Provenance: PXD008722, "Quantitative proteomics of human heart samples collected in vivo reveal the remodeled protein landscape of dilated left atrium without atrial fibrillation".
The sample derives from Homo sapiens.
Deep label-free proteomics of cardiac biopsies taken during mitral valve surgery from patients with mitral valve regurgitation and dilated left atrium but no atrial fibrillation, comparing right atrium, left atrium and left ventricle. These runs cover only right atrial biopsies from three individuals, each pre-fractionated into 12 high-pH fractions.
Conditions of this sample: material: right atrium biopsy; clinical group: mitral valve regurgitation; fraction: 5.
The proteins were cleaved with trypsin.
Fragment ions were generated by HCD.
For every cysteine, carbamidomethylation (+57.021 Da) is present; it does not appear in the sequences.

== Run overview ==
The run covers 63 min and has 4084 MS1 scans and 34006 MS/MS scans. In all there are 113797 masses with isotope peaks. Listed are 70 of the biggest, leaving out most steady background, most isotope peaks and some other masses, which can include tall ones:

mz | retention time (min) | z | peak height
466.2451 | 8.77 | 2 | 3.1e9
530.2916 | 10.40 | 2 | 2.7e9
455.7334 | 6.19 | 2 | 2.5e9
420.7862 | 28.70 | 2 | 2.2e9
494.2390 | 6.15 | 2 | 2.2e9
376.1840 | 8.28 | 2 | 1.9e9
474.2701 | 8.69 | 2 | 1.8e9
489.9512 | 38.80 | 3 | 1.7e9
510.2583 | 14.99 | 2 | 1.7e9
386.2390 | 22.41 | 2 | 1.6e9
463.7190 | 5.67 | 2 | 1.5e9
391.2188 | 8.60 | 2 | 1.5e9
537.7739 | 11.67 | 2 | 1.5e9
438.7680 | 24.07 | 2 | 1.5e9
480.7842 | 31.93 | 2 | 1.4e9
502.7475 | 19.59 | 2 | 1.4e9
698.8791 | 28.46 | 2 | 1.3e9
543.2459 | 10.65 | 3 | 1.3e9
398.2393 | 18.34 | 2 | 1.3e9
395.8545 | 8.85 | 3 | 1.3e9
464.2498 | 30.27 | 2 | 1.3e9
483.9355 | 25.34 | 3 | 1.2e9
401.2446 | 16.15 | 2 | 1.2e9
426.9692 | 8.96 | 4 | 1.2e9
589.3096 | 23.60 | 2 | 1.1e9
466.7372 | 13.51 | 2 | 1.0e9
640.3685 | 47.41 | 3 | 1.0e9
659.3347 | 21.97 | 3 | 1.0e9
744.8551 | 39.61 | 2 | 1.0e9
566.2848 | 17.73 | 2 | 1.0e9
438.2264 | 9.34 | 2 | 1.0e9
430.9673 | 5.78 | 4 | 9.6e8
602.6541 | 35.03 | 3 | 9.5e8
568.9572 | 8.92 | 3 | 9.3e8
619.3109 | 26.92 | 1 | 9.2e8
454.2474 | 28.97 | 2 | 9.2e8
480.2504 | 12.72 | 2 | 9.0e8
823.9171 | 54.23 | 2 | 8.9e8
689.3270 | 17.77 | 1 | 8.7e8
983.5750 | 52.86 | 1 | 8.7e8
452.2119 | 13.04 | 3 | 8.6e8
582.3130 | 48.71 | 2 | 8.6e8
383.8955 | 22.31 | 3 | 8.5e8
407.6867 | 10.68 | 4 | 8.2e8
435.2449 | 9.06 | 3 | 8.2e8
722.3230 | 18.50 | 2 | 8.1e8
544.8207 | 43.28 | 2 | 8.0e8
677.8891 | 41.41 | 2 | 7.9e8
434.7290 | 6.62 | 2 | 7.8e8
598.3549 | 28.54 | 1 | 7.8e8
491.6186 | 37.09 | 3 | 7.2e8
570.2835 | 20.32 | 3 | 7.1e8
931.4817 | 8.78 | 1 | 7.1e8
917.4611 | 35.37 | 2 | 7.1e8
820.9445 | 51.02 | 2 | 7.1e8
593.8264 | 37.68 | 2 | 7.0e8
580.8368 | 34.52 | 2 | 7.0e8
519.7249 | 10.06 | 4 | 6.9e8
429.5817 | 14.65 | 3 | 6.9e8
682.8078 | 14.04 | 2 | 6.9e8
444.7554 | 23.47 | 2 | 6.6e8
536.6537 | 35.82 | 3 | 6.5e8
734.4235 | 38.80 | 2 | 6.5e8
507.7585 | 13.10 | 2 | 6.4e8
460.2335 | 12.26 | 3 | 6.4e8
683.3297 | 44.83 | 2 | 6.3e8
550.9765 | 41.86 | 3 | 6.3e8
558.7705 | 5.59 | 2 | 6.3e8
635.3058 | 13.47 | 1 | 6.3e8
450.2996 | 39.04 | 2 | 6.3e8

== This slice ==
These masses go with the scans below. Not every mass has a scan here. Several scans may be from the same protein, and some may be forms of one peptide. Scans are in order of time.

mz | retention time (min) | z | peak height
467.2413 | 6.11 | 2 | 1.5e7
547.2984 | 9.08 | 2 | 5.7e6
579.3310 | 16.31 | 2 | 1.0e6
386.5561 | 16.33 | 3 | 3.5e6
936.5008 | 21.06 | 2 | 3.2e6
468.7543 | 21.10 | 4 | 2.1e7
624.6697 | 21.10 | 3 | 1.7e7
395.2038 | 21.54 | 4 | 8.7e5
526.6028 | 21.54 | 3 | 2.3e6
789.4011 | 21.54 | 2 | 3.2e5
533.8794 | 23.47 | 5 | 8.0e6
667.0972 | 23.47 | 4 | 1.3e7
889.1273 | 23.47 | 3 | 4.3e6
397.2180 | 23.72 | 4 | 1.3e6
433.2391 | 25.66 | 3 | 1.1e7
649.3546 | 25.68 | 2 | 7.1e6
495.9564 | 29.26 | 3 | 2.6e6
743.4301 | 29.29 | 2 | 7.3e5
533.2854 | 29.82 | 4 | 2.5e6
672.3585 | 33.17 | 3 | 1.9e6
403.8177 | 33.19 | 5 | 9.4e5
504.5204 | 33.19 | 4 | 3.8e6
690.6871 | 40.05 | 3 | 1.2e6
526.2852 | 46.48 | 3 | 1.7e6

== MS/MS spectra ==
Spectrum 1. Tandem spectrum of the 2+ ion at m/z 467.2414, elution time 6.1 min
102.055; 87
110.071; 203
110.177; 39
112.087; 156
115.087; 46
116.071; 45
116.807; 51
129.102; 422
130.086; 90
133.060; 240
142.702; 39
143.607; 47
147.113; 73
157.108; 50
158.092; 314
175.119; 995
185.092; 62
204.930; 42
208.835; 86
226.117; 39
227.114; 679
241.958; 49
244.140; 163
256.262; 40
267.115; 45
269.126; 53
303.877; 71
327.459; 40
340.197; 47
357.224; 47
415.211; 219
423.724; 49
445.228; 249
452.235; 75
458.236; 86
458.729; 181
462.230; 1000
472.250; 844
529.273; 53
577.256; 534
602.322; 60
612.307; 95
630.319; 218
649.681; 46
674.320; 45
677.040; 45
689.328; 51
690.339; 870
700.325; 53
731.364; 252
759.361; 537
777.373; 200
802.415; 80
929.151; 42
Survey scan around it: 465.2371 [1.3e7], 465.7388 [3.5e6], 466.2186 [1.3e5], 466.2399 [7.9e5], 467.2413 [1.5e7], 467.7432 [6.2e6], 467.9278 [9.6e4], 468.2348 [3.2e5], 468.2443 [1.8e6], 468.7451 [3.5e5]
Identified fragments: 175.119 is y1, 462.230 is y4, 577.256 is y5, 690.339 is y6, 423.724 is y7(2+), 244.140 is b2, 357.224 is b3, 472.250 is b4, 529.273 is b5, 630.319 is b6, 759.361 is b7, 157.108 is y1-18, 158.092 is y1-17, 415.211 is y7-17(2+), 227.114 is b2-17, 340.197 is b3-17, 612.307 is b6-18, 602.322 is a6, 731.364 is a7, 458.236 is prec-18(2+), 458.729 is prec-17(2+), 102.055 is imm(E), 112.087 is imm(R-17)
Best candidate: SRLDGTER (secure)
Source protein: Prolow-density lipoprotein receptor-related protein 1 (LRP1, Q07954)

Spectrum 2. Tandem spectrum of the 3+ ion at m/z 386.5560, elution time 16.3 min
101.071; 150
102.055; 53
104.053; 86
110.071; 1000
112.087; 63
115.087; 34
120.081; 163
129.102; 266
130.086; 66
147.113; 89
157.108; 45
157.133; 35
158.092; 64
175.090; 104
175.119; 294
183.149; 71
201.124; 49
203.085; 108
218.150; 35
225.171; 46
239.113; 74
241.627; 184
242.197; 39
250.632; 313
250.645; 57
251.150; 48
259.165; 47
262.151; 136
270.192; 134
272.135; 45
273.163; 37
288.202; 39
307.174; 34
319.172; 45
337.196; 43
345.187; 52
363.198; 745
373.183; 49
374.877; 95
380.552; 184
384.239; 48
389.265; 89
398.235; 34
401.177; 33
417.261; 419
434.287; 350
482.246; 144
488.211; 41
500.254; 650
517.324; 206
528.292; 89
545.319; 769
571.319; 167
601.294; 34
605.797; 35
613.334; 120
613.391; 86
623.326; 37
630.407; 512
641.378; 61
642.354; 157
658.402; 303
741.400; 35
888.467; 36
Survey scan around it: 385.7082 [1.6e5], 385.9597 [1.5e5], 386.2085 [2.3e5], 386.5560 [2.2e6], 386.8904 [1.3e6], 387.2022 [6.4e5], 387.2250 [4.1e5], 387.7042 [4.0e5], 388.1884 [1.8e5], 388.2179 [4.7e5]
Identified fragments: 175.119 is y1, 262.151 is y2, 363.198 is y3, 500.254 is y4, 250.632 is y4(2+), 307.174 is y5(2+), 741.400 is y6, 888.467 is y7, 270.192 is b2, 417.261 is b3, 545.319 is b4, 273.163 is b4(2+), 658.402 is b5, 398.235 is b6(2+), 157.108 is y1-18, 158.092 is y1-17, 345.187 is y3-18, 482.246 is y4-18, 241.627 is y4-18(2+), 528.292 is b4-17, 641.378 is b5-17, 242.197 is a2, 389.265 is a3, 517.324 is a4, 630.407 is a5, 380.552 is prec-18(3+), 239.113 is internal-HT, 251.150 is internal-IH, 101.071 is imm(Q), 110.071 is imm(H), 112.087 is imm(R-17), 120.081 is imm(F)
Best candidate: RIFQIHTSR (secure)
Source protein: 26S proteasome regulatory subunit 4 (PSMC1, P62191)

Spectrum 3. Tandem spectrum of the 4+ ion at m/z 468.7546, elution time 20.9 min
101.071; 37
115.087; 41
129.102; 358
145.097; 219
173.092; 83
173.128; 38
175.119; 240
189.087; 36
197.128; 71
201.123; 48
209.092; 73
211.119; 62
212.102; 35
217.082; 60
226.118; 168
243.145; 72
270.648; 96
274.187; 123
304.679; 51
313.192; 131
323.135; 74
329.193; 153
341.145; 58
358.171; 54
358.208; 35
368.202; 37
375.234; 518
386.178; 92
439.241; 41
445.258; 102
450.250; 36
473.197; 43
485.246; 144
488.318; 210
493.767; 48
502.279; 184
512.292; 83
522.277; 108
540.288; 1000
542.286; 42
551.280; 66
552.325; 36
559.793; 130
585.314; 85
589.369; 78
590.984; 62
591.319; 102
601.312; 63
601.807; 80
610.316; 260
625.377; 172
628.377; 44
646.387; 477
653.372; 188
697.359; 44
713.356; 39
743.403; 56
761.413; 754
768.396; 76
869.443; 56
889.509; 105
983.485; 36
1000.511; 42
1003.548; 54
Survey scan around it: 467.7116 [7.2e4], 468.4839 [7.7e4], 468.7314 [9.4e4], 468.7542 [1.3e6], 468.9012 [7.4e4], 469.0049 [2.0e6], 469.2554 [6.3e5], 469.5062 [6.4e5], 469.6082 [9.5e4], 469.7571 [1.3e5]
Identified fragments: 175.119 is y1, 274.187 is y2, 375.234 is y3, 488.318 is y4, 589.369 is y5, 646.387 is y6, 761.413 is y7, 889.509 is y8, 445.258 is y8(2+), 1003.548 is y9, 502.279 is y9(2+), 559.793 is y10(2+), 610.316 is y11(2+), 590.984 is y16(3+), 173.092 is b2, 329.193 is b3, 540.288 is b5, 270.648 is b5(2+), 653.372 is b6, 869.443 is b8, 983.485 is b9, 358.208 is y3-17, 628.377 is y6-18, 743.403 is y7-18, 493.767 is y9-17(2+), 551.280 is y10-17(2+), 601.312 is y11-18(2+), 601.807 is y11-17(2+), 522.277 is b5-18, 145.097 is a2, 512.292 is a5, 625.377 is a6, 173.128 is internal-TV-28, 189.087 is internal-TD-28, 201.123 is internal-TV, 212.102 is internal-PN, 217.082 is internal-TD, 243.145 is internal-NK, 358.171 is internal-DNK, 368.202 is internal-RPN, 439.241 is internal-ARPN, 473.197 is internal-DNKD, 591.319 is y16(3+)+i
Best candidate: TARPNITDNKDGTITVR (secure)
Source protein: Filamin-C (FLNC, Q14315)

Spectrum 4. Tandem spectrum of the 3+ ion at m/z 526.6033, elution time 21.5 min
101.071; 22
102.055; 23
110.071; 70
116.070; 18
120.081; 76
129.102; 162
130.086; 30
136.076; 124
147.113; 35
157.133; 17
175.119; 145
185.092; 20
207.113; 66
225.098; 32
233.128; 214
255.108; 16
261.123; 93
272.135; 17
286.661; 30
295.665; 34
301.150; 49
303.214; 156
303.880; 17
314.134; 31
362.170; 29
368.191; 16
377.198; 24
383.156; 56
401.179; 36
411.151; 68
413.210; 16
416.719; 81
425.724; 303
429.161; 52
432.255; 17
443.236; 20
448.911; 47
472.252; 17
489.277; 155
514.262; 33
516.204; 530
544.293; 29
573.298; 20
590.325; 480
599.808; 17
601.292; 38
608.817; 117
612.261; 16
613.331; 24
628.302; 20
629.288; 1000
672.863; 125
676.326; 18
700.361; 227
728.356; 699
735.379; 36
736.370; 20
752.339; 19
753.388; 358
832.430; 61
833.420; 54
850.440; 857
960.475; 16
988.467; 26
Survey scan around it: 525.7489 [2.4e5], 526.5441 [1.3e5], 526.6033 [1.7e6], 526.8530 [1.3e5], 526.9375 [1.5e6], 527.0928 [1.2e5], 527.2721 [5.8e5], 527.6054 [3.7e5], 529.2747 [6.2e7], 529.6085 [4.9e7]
Identified fragments: 175.119 is y1, 303.214 is y2, 432.255 is y3, 489.277 is y4, 590.325 is y5, 295.665 is y5(2+), 753.388 is y6, 377.198 is y6(2+), 850.440 is y7, 425.724 is y7(2+), 272.135 is b2, 401.179 is b3, 516.204 is b4, 629.288 is b5, 728.356 is b6, 413.210 is b7(2+), 988.467 is b8, 472.252 is y4-17, 573.298 is y5-17, 286.661 is y5-18(2+), 735.379 is y6-18, 368.191 is y6-18(2+), 832.430 is y7-18, 833.420 is y7-17, 416.719 is y7-18(2+), 255.108 is b2-17, 612.261 is b5-17, 601.292 is a5, 700.361 is a6, 960.475 is a8, 233.128 is internal-PY-28, 261.123 is internal-PY, 362.170 is internal-PYT, 514.262 is internal-REDL, 676.326 is internal-PYTGEK, 102.055 is imm(E), 136.076 is imm(Y)
Best candidate: DREDLVPYTGEKR (secure)
Source protein: Tropomodulin-1 (TMOD1, P28289)

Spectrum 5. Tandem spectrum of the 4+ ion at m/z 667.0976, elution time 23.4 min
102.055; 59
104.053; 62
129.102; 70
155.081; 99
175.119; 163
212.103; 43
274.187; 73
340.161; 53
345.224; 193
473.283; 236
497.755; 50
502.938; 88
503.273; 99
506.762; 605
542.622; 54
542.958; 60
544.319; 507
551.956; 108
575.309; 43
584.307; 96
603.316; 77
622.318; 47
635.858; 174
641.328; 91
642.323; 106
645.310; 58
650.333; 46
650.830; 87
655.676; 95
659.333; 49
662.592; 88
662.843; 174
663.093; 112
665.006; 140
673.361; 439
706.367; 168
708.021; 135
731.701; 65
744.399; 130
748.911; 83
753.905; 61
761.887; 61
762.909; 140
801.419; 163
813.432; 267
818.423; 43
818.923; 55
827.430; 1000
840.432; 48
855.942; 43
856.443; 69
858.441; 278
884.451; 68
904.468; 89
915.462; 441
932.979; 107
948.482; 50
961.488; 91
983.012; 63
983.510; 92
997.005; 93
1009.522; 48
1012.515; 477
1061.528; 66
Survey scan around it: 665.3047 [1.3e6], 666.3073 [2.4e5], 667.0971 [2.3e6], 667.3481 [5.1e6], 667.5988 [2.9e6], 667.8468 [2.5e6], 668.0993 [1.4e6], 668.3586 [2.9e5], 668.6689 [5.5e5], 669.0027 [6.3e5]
Identified fragments: 175.119 is y1, 274.187 is y2, 345.224 is y3, 473.283 is y4, 544.319 is y5, 673.361 is y6, 744.399 is y7, 801.419 is y8, 858.441 is y9, 915.462 is y10, 1012.515 is y11, 506.762 is y11(2+), 642.323 is b11(2+), 706.367 is b12(2+), 762.909 is b13(2+), 827.430 is b14(2+), 551.956 is b14(3+), 584.307 is b15(3+), 904.468 is b16(2+), 603.316 is b16(3+), 932.979 is b17(2+), 622.318 is b17(3+), 961.488 is b18(2+), 641.328 is b18(3+), 997.005 is b19(2+), 665.006 is b19(3+), 1061.528 is b20(2+), 708.021 is b20(3+), 731.701 is b21(3+), 840.432 is y9-18, 497.755 is y11-18(2+), 1009.522 is b9-17, 753.905 is b13-18(2+), 818.423 is b14-18(2+), 818.923 is b14-17(2+), 662.592 is prec-18(4+), 662.843 is prec-17(4+), 155.081 is internal-PG, 212.103 is internal-PGG, 340.161 is internal-PGGGA, 102.055 is imm(E), 104.053 is imm(M), 663.093 is prec-17(4+)+i
Best candidate: MTSPSRRPIPCKLEPGGGAEAQAVR (secure)
Source protein: Filamin-C (FLNC, Q14315)

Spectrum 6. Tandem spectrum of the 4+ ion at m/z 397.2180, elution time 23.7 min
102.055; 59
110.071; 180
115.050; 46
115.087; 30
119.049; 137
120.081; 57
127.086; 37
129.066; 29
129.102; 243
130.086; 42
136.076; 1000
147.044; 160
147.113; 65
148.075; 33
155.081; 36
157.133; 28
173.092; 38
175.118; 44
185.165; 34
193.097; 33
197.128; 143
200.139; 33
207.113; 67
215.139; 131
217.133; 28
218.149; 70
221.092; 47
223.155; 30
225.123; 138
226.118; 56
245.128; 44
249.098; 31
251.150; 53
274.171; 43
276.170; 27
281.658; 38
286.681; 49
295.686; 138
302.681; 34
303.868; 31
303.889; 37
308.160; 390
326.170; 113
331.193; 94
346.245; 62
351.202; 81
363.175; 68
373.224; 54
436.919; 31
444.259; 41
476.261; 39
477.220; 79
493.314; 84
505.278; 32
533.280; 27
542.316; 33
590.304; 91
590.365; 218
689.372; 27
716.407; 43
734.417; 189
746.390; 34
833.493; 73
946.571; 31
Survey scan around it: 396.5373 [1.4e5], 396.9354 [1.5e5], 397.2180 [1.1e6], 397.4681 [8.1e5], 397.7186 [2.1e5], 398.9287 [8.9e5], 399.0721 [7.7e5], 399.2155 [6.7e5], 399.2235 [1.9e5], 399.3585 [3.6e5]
Identified fragments: 147.113 is y1, 218.149 is y2, 346.245 is y3, 493.314 is y4, 590.365 is y5, 295.686 is y5(2+), 734.417 is y7, 833.493 is y8, 946.571 is y9, 542.316 is y10(2+), 436.919 is y12(3+), 221.092 is b2, 129.102 is y1-18, 130.086 is y1-17, 200.139 is y2-18, 716.407 is y7-18, 193.097 is a2, 115.050 is internal-GG, 127.086 is internal-GP-28, 155.081 is internal-GP, 217.133 is internal-PF-28, 223.155 is internal-HI-28, 226.118 is internal-PQ, 245.128 is internal-PF, 251.150 is internal-HI, 276.170 is internal-FK, 363.175 is internal-PQH, 373.224 is internal-PFK, 444.259 is internal-PFKA, 476.261 is internal-PQHI, 110.071 is imm(H), 120.081 is imm(F), 136.076 is imm(Y)
Best candidate: YGGPQHIVGSPFKAK (secure)
Source protein: Filamin-C (FLNC, Q14315)

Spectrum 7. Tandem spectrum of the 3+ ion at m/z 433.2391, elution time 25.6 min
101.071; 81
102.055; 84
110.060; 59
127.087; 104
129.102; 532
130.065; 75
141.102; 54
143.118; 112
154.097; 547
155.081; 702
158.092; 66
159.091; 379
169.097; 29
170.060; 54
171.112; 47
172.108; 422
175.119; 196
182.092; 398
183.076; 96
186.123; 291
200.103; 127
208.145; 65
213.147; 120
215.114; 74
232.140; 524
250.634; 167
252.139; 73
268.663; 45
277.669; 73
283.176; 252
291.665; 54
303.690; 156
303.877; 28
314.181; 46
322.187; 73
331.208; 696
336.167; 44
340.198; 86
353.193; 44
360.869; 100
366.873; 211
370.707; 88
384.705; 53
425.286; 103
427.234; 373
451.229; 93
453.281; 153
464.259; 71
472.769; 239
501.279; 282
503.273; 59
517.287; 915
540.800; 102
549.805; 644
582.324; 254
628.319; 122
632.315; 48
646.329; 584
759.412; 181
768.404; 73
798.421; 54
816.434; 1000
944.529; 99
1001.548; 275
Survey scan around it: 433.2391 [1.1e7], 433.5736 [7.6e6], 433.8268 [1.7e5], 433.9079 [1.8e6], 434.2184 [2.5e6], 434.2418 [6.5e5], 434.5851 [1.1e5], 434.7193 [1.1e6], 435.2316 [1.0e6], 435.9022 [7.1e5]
Identified fragments: 175.119 is y1, 232.140 is y2, 331.208 is y3, 517.287 is y4, 646.329 is y5, 759.412 is y6, 816.434 is y7, 944.529 is y8, 472.769 is y8(2+), 1001.548 is y9, 501.279 is y9(2+), 549.805 is y10(2+), 366.873 is y10(3+), 200.103 is b2, 158.092 is y1-17, 215.114 is y2-17, 314.181 is y3-17, 250.634 is y4-17(2+), 628.319 is y5-18, 798.421 is y7-18, 540.800 is y10-18(2+), 182.092 is b2-18, 183.076 is b2-17, 336.167 is b4-18, 464.259 is b5-18, 101.071 is a1, 172.108 is a2, 427.234 is prec-18(3+), 127.087 is internal-PG-28, 141.102 is internal-AP-28, 143.118 is internal-GL-28, 155.081 is internal-PG, 169.097 is internal-AP, 171.112 is internal-GL, 186.123 is internal-GK, 283.176 is internal-PGK, 340.198 is internal-PGKG, 453.281 is internal-PGKGL, 582.324 is internal-PGKGLE, 102.055 is imm(E), 159.091 is imm(W)
Best candidate: QAPGKGLEWVGR (secure)
Source protein: Immunoglobulin heavy variable 3-72 (IGHV3-72, A0A0B4J1Y9) (or a close relative)

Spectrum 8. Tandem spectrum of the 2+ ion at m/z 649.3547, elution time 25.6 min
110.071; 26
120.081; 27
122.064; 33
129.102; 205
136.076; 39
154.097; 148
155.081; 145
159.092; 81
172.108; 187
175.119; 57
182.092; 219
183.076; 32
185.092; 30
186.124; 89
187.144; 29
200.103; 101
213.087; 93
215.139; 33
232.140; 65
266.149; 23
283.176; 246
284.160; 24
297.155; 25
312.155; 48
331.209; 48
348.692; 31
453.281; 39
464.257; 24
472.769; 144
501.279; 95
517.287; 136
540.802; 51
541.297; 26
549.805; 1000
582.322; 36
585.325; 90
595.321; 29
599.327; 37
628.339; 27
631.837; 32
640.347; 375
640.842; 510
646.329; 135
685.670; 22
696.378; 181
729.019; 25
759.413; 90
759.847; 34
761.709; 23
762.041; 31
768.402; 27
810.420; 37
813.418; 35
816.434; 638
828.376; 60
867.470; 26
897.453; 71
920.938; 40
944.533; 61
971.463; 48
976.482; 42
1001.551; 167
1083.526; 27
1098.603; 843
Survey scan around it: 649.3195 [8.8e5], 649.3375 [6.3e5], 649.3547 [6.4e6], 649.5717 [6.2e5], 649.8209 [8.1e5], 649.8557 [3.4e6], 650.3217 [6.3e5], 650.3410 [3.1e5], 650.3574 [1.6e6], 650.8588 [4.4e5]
Same neutral mass as scan 7, in a different charge state and at about the same time. The peaks in common include scan 7's y5, y6, y7, y8, y8(2+), y9, y9(2+) and y10(2+).
Identified fragments: 175.119 is y1, 232.140 is y2, 331.209 is y3, 517.287 is y4, 646.329 is y5, 759.413 is y6, 816.434 is y7, 944.533 is y8, 472.769 is y8(2+), 1001.551 is y9, 501.279 is y9(2+), 1098.603 is y10, 549.805 is y10(2+), 585.325 is y11(2+), 200.103 is b2, 297.155 is b3, 540.802 is y10-18(2+), 541.297 is y10-17(2+), 182.092 is b2-18, 183.076 is b2-17, 464.257 is b5-18, 172.108 is a2, 640.347 is prec-18(2+), 640.842 is prec-17(2+), 155.081 is internal-PG, 186.124 is internal-GK, 283.176 is internal-PGK, 453.281 is internal-PGKGL, 582.322 is internal-PGKGLE, 159.092 is imm(W)
Best candidate: QAPGKGLEWVGR (secure)
Source protein: Immunoglobulin heavy variable 3-72 (IGHV3-72, A0A0B4J1Y9) (or a close relative)

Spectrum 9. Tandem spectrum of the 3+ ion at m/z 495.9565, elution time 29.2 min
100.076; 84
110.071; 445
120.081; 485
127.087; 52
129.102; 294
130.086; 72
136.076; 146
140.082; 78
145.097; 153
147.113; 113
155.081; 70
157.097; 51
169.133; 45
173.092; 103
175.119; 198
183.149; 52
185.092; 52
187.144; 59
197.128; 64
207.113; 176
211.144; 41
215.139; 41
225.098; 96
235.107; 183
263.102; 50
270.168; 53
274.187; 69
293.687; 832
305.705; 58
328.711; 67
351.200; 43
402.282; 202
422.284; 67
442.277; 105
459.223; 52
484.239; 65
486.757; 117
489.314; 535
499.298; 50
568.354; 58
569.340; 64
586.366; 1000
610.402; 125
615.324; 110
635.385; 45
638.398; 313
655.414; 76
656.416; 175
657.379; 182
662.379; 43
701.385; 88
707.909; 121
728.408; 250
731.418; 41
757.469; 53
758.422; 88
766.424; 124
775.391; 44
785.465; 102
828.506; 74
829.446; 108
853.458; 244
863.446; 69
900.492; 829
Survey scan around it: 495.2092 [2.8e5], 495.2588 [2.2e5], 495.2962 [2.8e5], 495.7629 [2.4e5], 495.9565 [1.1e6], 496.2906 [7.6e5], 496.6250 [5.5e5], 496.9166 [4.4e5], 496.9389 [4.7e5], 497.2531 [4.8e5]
Identified fragments: 175.119 is y1, 274.187 is y2, 402.282 is y3, 489.314 is y4, 586.366 is y5, 293.687 is y5(2+), 351.200 is y6(2+), 707.909 is y12(2+), 173.092 is b2, 442.277 is b4, 270.168 is b5(2+), 638.398 is b6, 785.465 is b7, 900.492 is b8, 568.354 is y5-18, 569.340 is y5-17, 155.081 is b2-18, 145.097 is a2, 610.402 is a6, 757.469 is a7, 157.097 is internal-PS-28, 169.133 is internal-PV-28, 185.092 is internal-PS, 187.144 is internal-TI-28, 197.128 is internal-PV, 215.139 is internal-TI, 235.107 is internal-FD-28, 263.102 is internal-FD, 459.223 is internal-PVFD, 120.081 is imm(F)
Best candidate: ATIRPVFDPSKVR (secure)
Source protein: Filamin-C (FLNC, Q14315)

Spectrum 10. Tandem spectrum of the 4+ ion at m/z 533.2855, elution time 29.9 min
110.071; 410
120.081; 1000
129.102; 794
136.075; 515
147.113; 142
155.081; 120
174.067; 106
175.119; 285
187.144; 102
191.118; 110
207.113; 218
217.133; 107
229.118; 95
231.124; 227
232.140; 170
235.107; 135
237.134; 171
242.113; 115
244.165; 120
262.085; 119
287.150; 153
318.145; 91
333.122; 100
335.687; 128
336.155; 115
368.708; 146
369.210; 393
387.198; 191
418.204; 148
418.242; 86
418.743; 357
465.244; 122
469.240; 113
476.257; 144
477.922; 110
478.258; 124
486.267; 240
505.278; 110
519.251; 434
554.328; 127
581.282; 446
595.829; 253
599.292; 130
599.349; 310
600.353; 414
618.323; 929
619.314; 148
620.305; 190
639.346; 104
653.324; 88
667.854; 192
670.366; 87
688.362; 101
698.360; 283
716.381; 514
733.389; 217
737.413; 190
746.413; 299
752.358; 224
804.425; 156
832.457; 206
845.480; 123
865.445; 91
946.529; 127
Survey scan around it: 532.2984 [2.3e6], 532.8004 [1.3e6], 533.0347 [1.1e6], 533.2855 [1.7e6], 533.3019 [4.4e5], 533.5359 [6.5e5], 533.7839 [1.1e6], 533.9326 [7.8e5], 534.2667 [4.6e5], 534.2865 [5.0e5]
Identified fragments: 175.119 is y1, 232.140 is y2, 418.204 is y4, 519.251 is y5, 618.323 is y6, 746.413 is y7, 845.480 is y8, 946.529 is y9, 595.829 is y11(2+), 639.346 is y12(2+), 667.854 is y13(2+), 716.381 is y14(2+), 477.922 is y14(3+), 599.292 is b5, 698.360 is b6, 581.282 is b5-18, 191.118 is a2, 670.366 is a6, 155.081 is internal-PG, 237.134 is internal-HV, 242.113 is internal-PGS, 110.071 is imm(H), 120.081 is imm(F), 478.258 is y14(3+)+i
Best candidate: FADKHVPGSPFTVKVTGEGR selected as M+1 (secure)
Source protein: Filamin-C (FLNC, Q14315)

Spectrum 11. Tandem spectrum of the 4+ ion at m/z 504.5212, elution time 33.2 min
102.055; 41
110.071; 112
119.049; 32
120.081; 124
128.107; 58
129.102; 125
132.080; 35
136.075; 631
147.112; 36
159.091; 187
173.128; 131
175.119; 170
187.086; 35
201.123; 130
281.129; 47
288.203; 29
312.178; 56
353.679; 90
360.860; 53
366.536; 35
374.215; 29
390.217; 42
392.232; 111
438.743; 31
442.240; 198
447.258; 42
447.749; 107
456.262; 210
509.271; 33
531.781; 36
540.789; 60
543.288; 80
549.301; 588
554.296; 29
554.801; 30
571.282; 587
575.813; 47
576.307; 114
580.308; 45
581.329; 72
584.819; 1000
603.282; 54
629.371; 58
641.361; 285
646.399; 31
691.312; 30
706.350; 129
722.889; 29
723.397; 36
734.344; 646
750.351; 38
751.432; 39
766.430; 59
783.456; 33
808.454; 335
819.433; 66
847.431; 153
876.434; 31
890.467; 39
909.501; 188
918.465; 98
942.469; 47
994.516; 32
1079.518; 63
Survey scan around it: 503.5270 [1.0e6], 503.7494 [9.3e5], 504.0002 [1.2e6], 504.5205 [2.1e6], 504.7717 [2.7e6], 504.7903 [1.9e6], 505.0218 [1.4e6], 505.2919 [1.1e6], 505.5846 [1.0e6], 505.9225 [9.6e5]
Identified fragments: 175.119 is y1, 646.399 is y5, 783.456 is y6, 392.232 is y6(2+), 456.262 is y7(2+), 549.301 is y8(2+), 366.536 is y8(3+), 584.819 is y9(2+), 390.217 is y9(3+), 641.361 is y10(2+), 722.889 is y11(2+), 442.240 is b4, 571.282 is b5, 734.344 is b6, 847.431 is b7, 918.465 is b8, 629.371 is y5-17, 766.430 is y6-17, 447.258 is y7-18(2+), 447.749 is y7-17(2+), 540.789 is y8-17(2+), 575.813 is y9-18(2+), 576.307 is y9-17(2+), 543.288 is a5, 706.350 is a6, 819.433 is a7, 890.467 is a8, 102.055 is imm(E), 110.071 is imm(H), 136.075 is imm(Y), 159.091 is imm(W), 723.397 is y11(2+)+i
Best candidate: ARVDEYLAWQHTTLRR (secure)
Source protein: Glutathione S-transferase theta-1 (GSTT1, P30711)

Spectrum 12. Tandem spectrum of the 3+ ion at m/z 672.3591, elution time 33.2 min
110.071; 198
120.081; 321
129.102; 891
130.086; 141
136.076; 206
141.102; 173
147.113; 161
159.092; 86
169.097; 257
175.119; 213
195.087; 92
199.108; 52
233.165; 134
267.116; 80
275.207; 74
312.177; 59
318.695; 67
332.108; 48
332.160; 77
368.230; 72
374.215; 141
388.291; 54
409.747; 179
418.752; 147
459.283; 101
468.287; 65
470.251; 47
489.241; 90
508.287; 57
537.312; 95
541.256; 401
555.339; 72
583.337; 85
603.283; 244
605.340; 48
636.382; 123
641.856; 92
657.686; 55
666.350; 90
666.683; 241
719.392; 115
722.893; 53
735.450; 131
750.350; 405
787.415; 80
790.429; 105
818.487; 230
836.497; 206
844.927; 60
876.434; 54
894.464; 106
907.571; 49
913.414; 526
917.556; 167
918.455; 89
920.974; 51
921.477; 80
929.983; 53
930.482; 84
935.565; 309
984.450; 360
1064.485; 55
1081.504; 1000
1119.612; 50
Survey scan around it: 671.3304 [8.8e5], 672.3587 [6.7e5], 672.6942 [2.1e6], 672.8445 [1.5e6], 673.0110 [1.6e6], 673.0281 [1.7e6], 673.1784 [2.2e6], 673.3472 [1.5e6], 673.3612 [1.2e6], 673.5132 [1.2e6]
Identified fragments: 175.119 is y1, 722.893 is y11(2+), 787.415 is y12(2+), 844.927 is y13(2+), 894.464 is y14(2+), 920.974 is b15(2+), 666.350 is prec-18(3+), 666.683 is prec-17(3+), 110.071 is imm(H), 136.076 is imm(Y), 159.092 is imm(W), 921.477 is b15(2+)+i
Best candidate: ARVDEYLAWQHTTLRR (probable)
Source protein: Glutathione S-transferase theta-1 (GSTT1, P30711)

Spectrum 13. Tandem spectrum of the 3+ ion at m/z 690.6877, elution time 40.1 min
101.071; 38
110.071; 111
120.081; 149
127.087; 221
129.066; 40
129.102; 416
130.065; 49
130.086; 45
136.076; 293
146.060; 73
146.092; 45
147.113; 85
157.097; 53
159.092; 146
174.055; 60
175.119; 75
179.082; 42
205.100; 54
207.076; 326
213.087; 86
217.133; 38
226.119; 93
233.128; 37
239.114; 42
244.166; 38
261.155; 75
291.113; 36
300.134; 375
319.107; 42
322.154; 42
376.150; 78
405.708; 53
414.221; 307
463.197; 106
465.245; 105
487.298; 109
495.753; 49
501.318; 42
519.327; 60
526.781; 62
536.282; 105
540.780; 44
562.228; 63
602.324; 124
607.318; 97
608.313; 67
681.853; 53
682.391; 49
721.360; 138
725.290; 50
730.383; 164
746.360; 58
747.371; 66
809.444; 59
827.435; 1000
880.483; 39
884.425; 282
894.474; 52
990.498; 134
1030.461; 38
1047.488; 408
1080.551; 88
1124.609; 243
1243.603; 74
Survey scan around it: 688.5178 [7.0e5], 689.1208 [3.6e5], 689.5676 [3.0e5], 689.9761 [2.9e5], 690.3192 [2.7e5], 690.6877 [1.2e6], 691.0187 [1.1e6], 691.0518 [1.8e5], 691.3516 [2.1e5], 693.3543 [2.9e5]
Identified fragments: 175.119 is y1, 487.298 is y4, 602.324 is y5, 730.383 is y6, 827.435 is y7, 414.221 is y7(2+), 990.498 is y8, 495.753 is y8(2+), 519.327 is b4, 894.474 is b7, 1080.551 is b8, 540.780 is b8(2+), 1243.603 is b9, 405.708 is y7-17(2+), 501.318 is b4-18, 376.150 is internal-PDY, 562.228 is internal-PDYW, 725.290 is internal-PDYWY, 101.071 is imm(Q), 136.076 is imm(Y), 159.092 is imm(W)
Best candidate: KYKVPDYWYPQDLQAR (secure)
Source protein: Glutathione S-transferase theta-1 (GSTT1, P30711)

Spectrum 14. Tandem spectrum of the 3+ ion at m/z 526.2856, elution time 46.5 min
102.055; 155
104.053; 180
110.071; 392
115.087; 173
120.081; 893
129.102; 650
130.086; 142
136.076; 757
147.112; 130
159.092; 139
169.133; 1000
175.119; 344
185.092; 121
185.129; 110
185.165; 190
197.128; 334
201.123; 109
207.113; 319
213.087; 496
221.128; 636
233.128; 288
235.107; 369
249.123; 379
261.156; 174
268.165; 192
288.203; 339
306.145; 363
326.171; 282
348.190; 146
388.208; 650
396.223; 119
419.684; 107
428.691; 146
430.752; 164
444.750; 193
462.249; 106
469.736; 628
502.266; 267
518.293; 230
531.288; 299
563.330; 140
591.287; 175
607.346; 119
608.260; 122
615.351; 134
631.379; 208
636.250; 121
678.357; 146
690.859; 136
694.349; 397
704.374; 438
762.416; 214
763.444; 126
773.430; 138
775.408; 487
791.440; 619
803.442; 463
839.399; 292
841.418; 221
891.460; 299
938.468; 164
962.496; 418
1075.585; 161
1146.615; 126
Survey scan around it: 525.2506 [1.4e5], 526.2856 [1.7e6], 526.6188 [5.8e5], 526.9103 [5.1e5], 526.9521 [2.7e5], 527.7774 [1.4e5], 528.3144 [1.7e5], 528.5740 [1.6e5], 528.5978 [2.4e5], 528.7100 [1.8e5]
Identified fragments: 147.112 is y1, 261.156 is y2, 518.293 is y4, 631.379 is y5, 762.416 is y6, 891.460 is y7, 962.496 is y8, 1075.585 is y9, 1146.615 is y10, 690.859 is y12(2+), 197.128 is b2, 268.165 is b3, 502.266 is b5, 615.351 is b6, 129.102 is y1-18, 130.086 is y1-17, 169.133 is a2, 306.145 is internal-AYA, 348.190 is internal-YAL, 102.055 is imm(E), 104.053 is imm(M), 136.076 is imm(Y)
Best candidate: PVAYALAEMLKENK (secure)
Source protein: Tropomodulin-1 (TMOD1, P28289)

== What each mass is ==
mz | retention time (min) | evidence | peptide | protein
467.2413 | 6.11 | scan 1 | SRLDGTER | LRP1
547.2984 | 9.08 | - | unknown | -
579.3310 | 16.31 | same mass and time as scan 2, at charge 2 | RIFQIHTSR | PSMC1
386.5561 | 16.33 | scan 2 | RIFQIHTSR | PSMC1
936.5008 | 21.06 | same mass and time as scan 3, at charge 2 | TARPNITDNKDGTITVR | FLNC
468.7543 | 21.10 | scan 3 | TARPNITDNKDGTITVR | FLNC
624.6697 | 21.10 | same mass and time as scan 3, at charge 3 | TARPNITDNKDGTITVR | FLNC
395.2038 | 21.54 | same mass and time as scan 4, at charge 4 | DREDLVPYTGEKR | TMOD1
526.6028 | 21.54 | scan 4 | DREDLVPYTGEKR | TMOD1
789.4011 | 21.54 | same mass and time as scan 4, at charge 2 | DREDLVPYTGEKR | TMOD1
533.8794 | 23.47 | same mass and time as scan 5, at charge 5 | MTSPSRRPIPCKLEPGGGAEAQAVR | FLNC
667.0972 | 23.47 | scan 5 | MTSPSRRPIPCKLEPGGGAEAQAVR | FLNC
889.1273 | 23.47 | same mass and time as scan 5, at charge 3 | MTSPSRRPIPCKLEPGGGAEAQAVR | FLNC
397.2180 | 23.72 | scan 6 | YGGPQHIVGSPFKAK | FLNC
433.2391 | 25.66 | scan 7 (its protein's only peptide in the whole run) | QAPGKGLEWVGR | IGHV3-72 (or a close relative) (rests on one peptide)
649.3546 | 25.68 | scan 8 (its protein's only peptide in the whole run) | QAPGKGLEWVGR | IGHV3-72 (or a close relative) (rests on one peptide)
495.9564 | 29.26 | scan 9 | ATIRPVFDPSKVR | FLNC
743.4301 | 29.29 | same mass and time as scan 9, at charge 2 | ATIRPVFDPSKVR | FLNC
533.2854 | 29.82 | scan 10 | FADKHVPGSPFTVKVTGEGR selected as M+1 | FLNC
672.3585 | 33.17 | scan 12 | ARVDEYLAWQHTTLRR | GSTT1
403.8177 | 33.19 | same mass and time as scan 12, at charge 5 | ARVDEYLAWQHTTLRR | GSTT1
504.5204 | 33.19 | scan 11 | ARVDEYLAWQHTTLRR | GSTT1
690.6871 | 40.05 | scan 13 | KYKVPDYWYPQDLQAR | GSTT1
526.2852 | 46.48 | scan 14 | PVAYALAEMLKENK | TMOD1

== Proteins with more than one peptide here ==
- Scans 3, 5, 6, 9 and 10: 5 peptides of Filamin-C (FLNC, Q14315). These scans cover residues 1003-1027, 1147-1159, 1809-1825, 2114-2133 and 2577-2591 of its 2725 residues.
- Scans 4 and 14: 2 peptides of Tropomodulin-1 (TMOD1, P28289). These scans cover residues 80-92 and 239-252 of its 359 residues.
- Scans 11, 12 and 13: 2 peptides of Glutathione S-transferase theta-1 (GSTT1, P30711). These scans cover residues 77-108 of its 240 residues.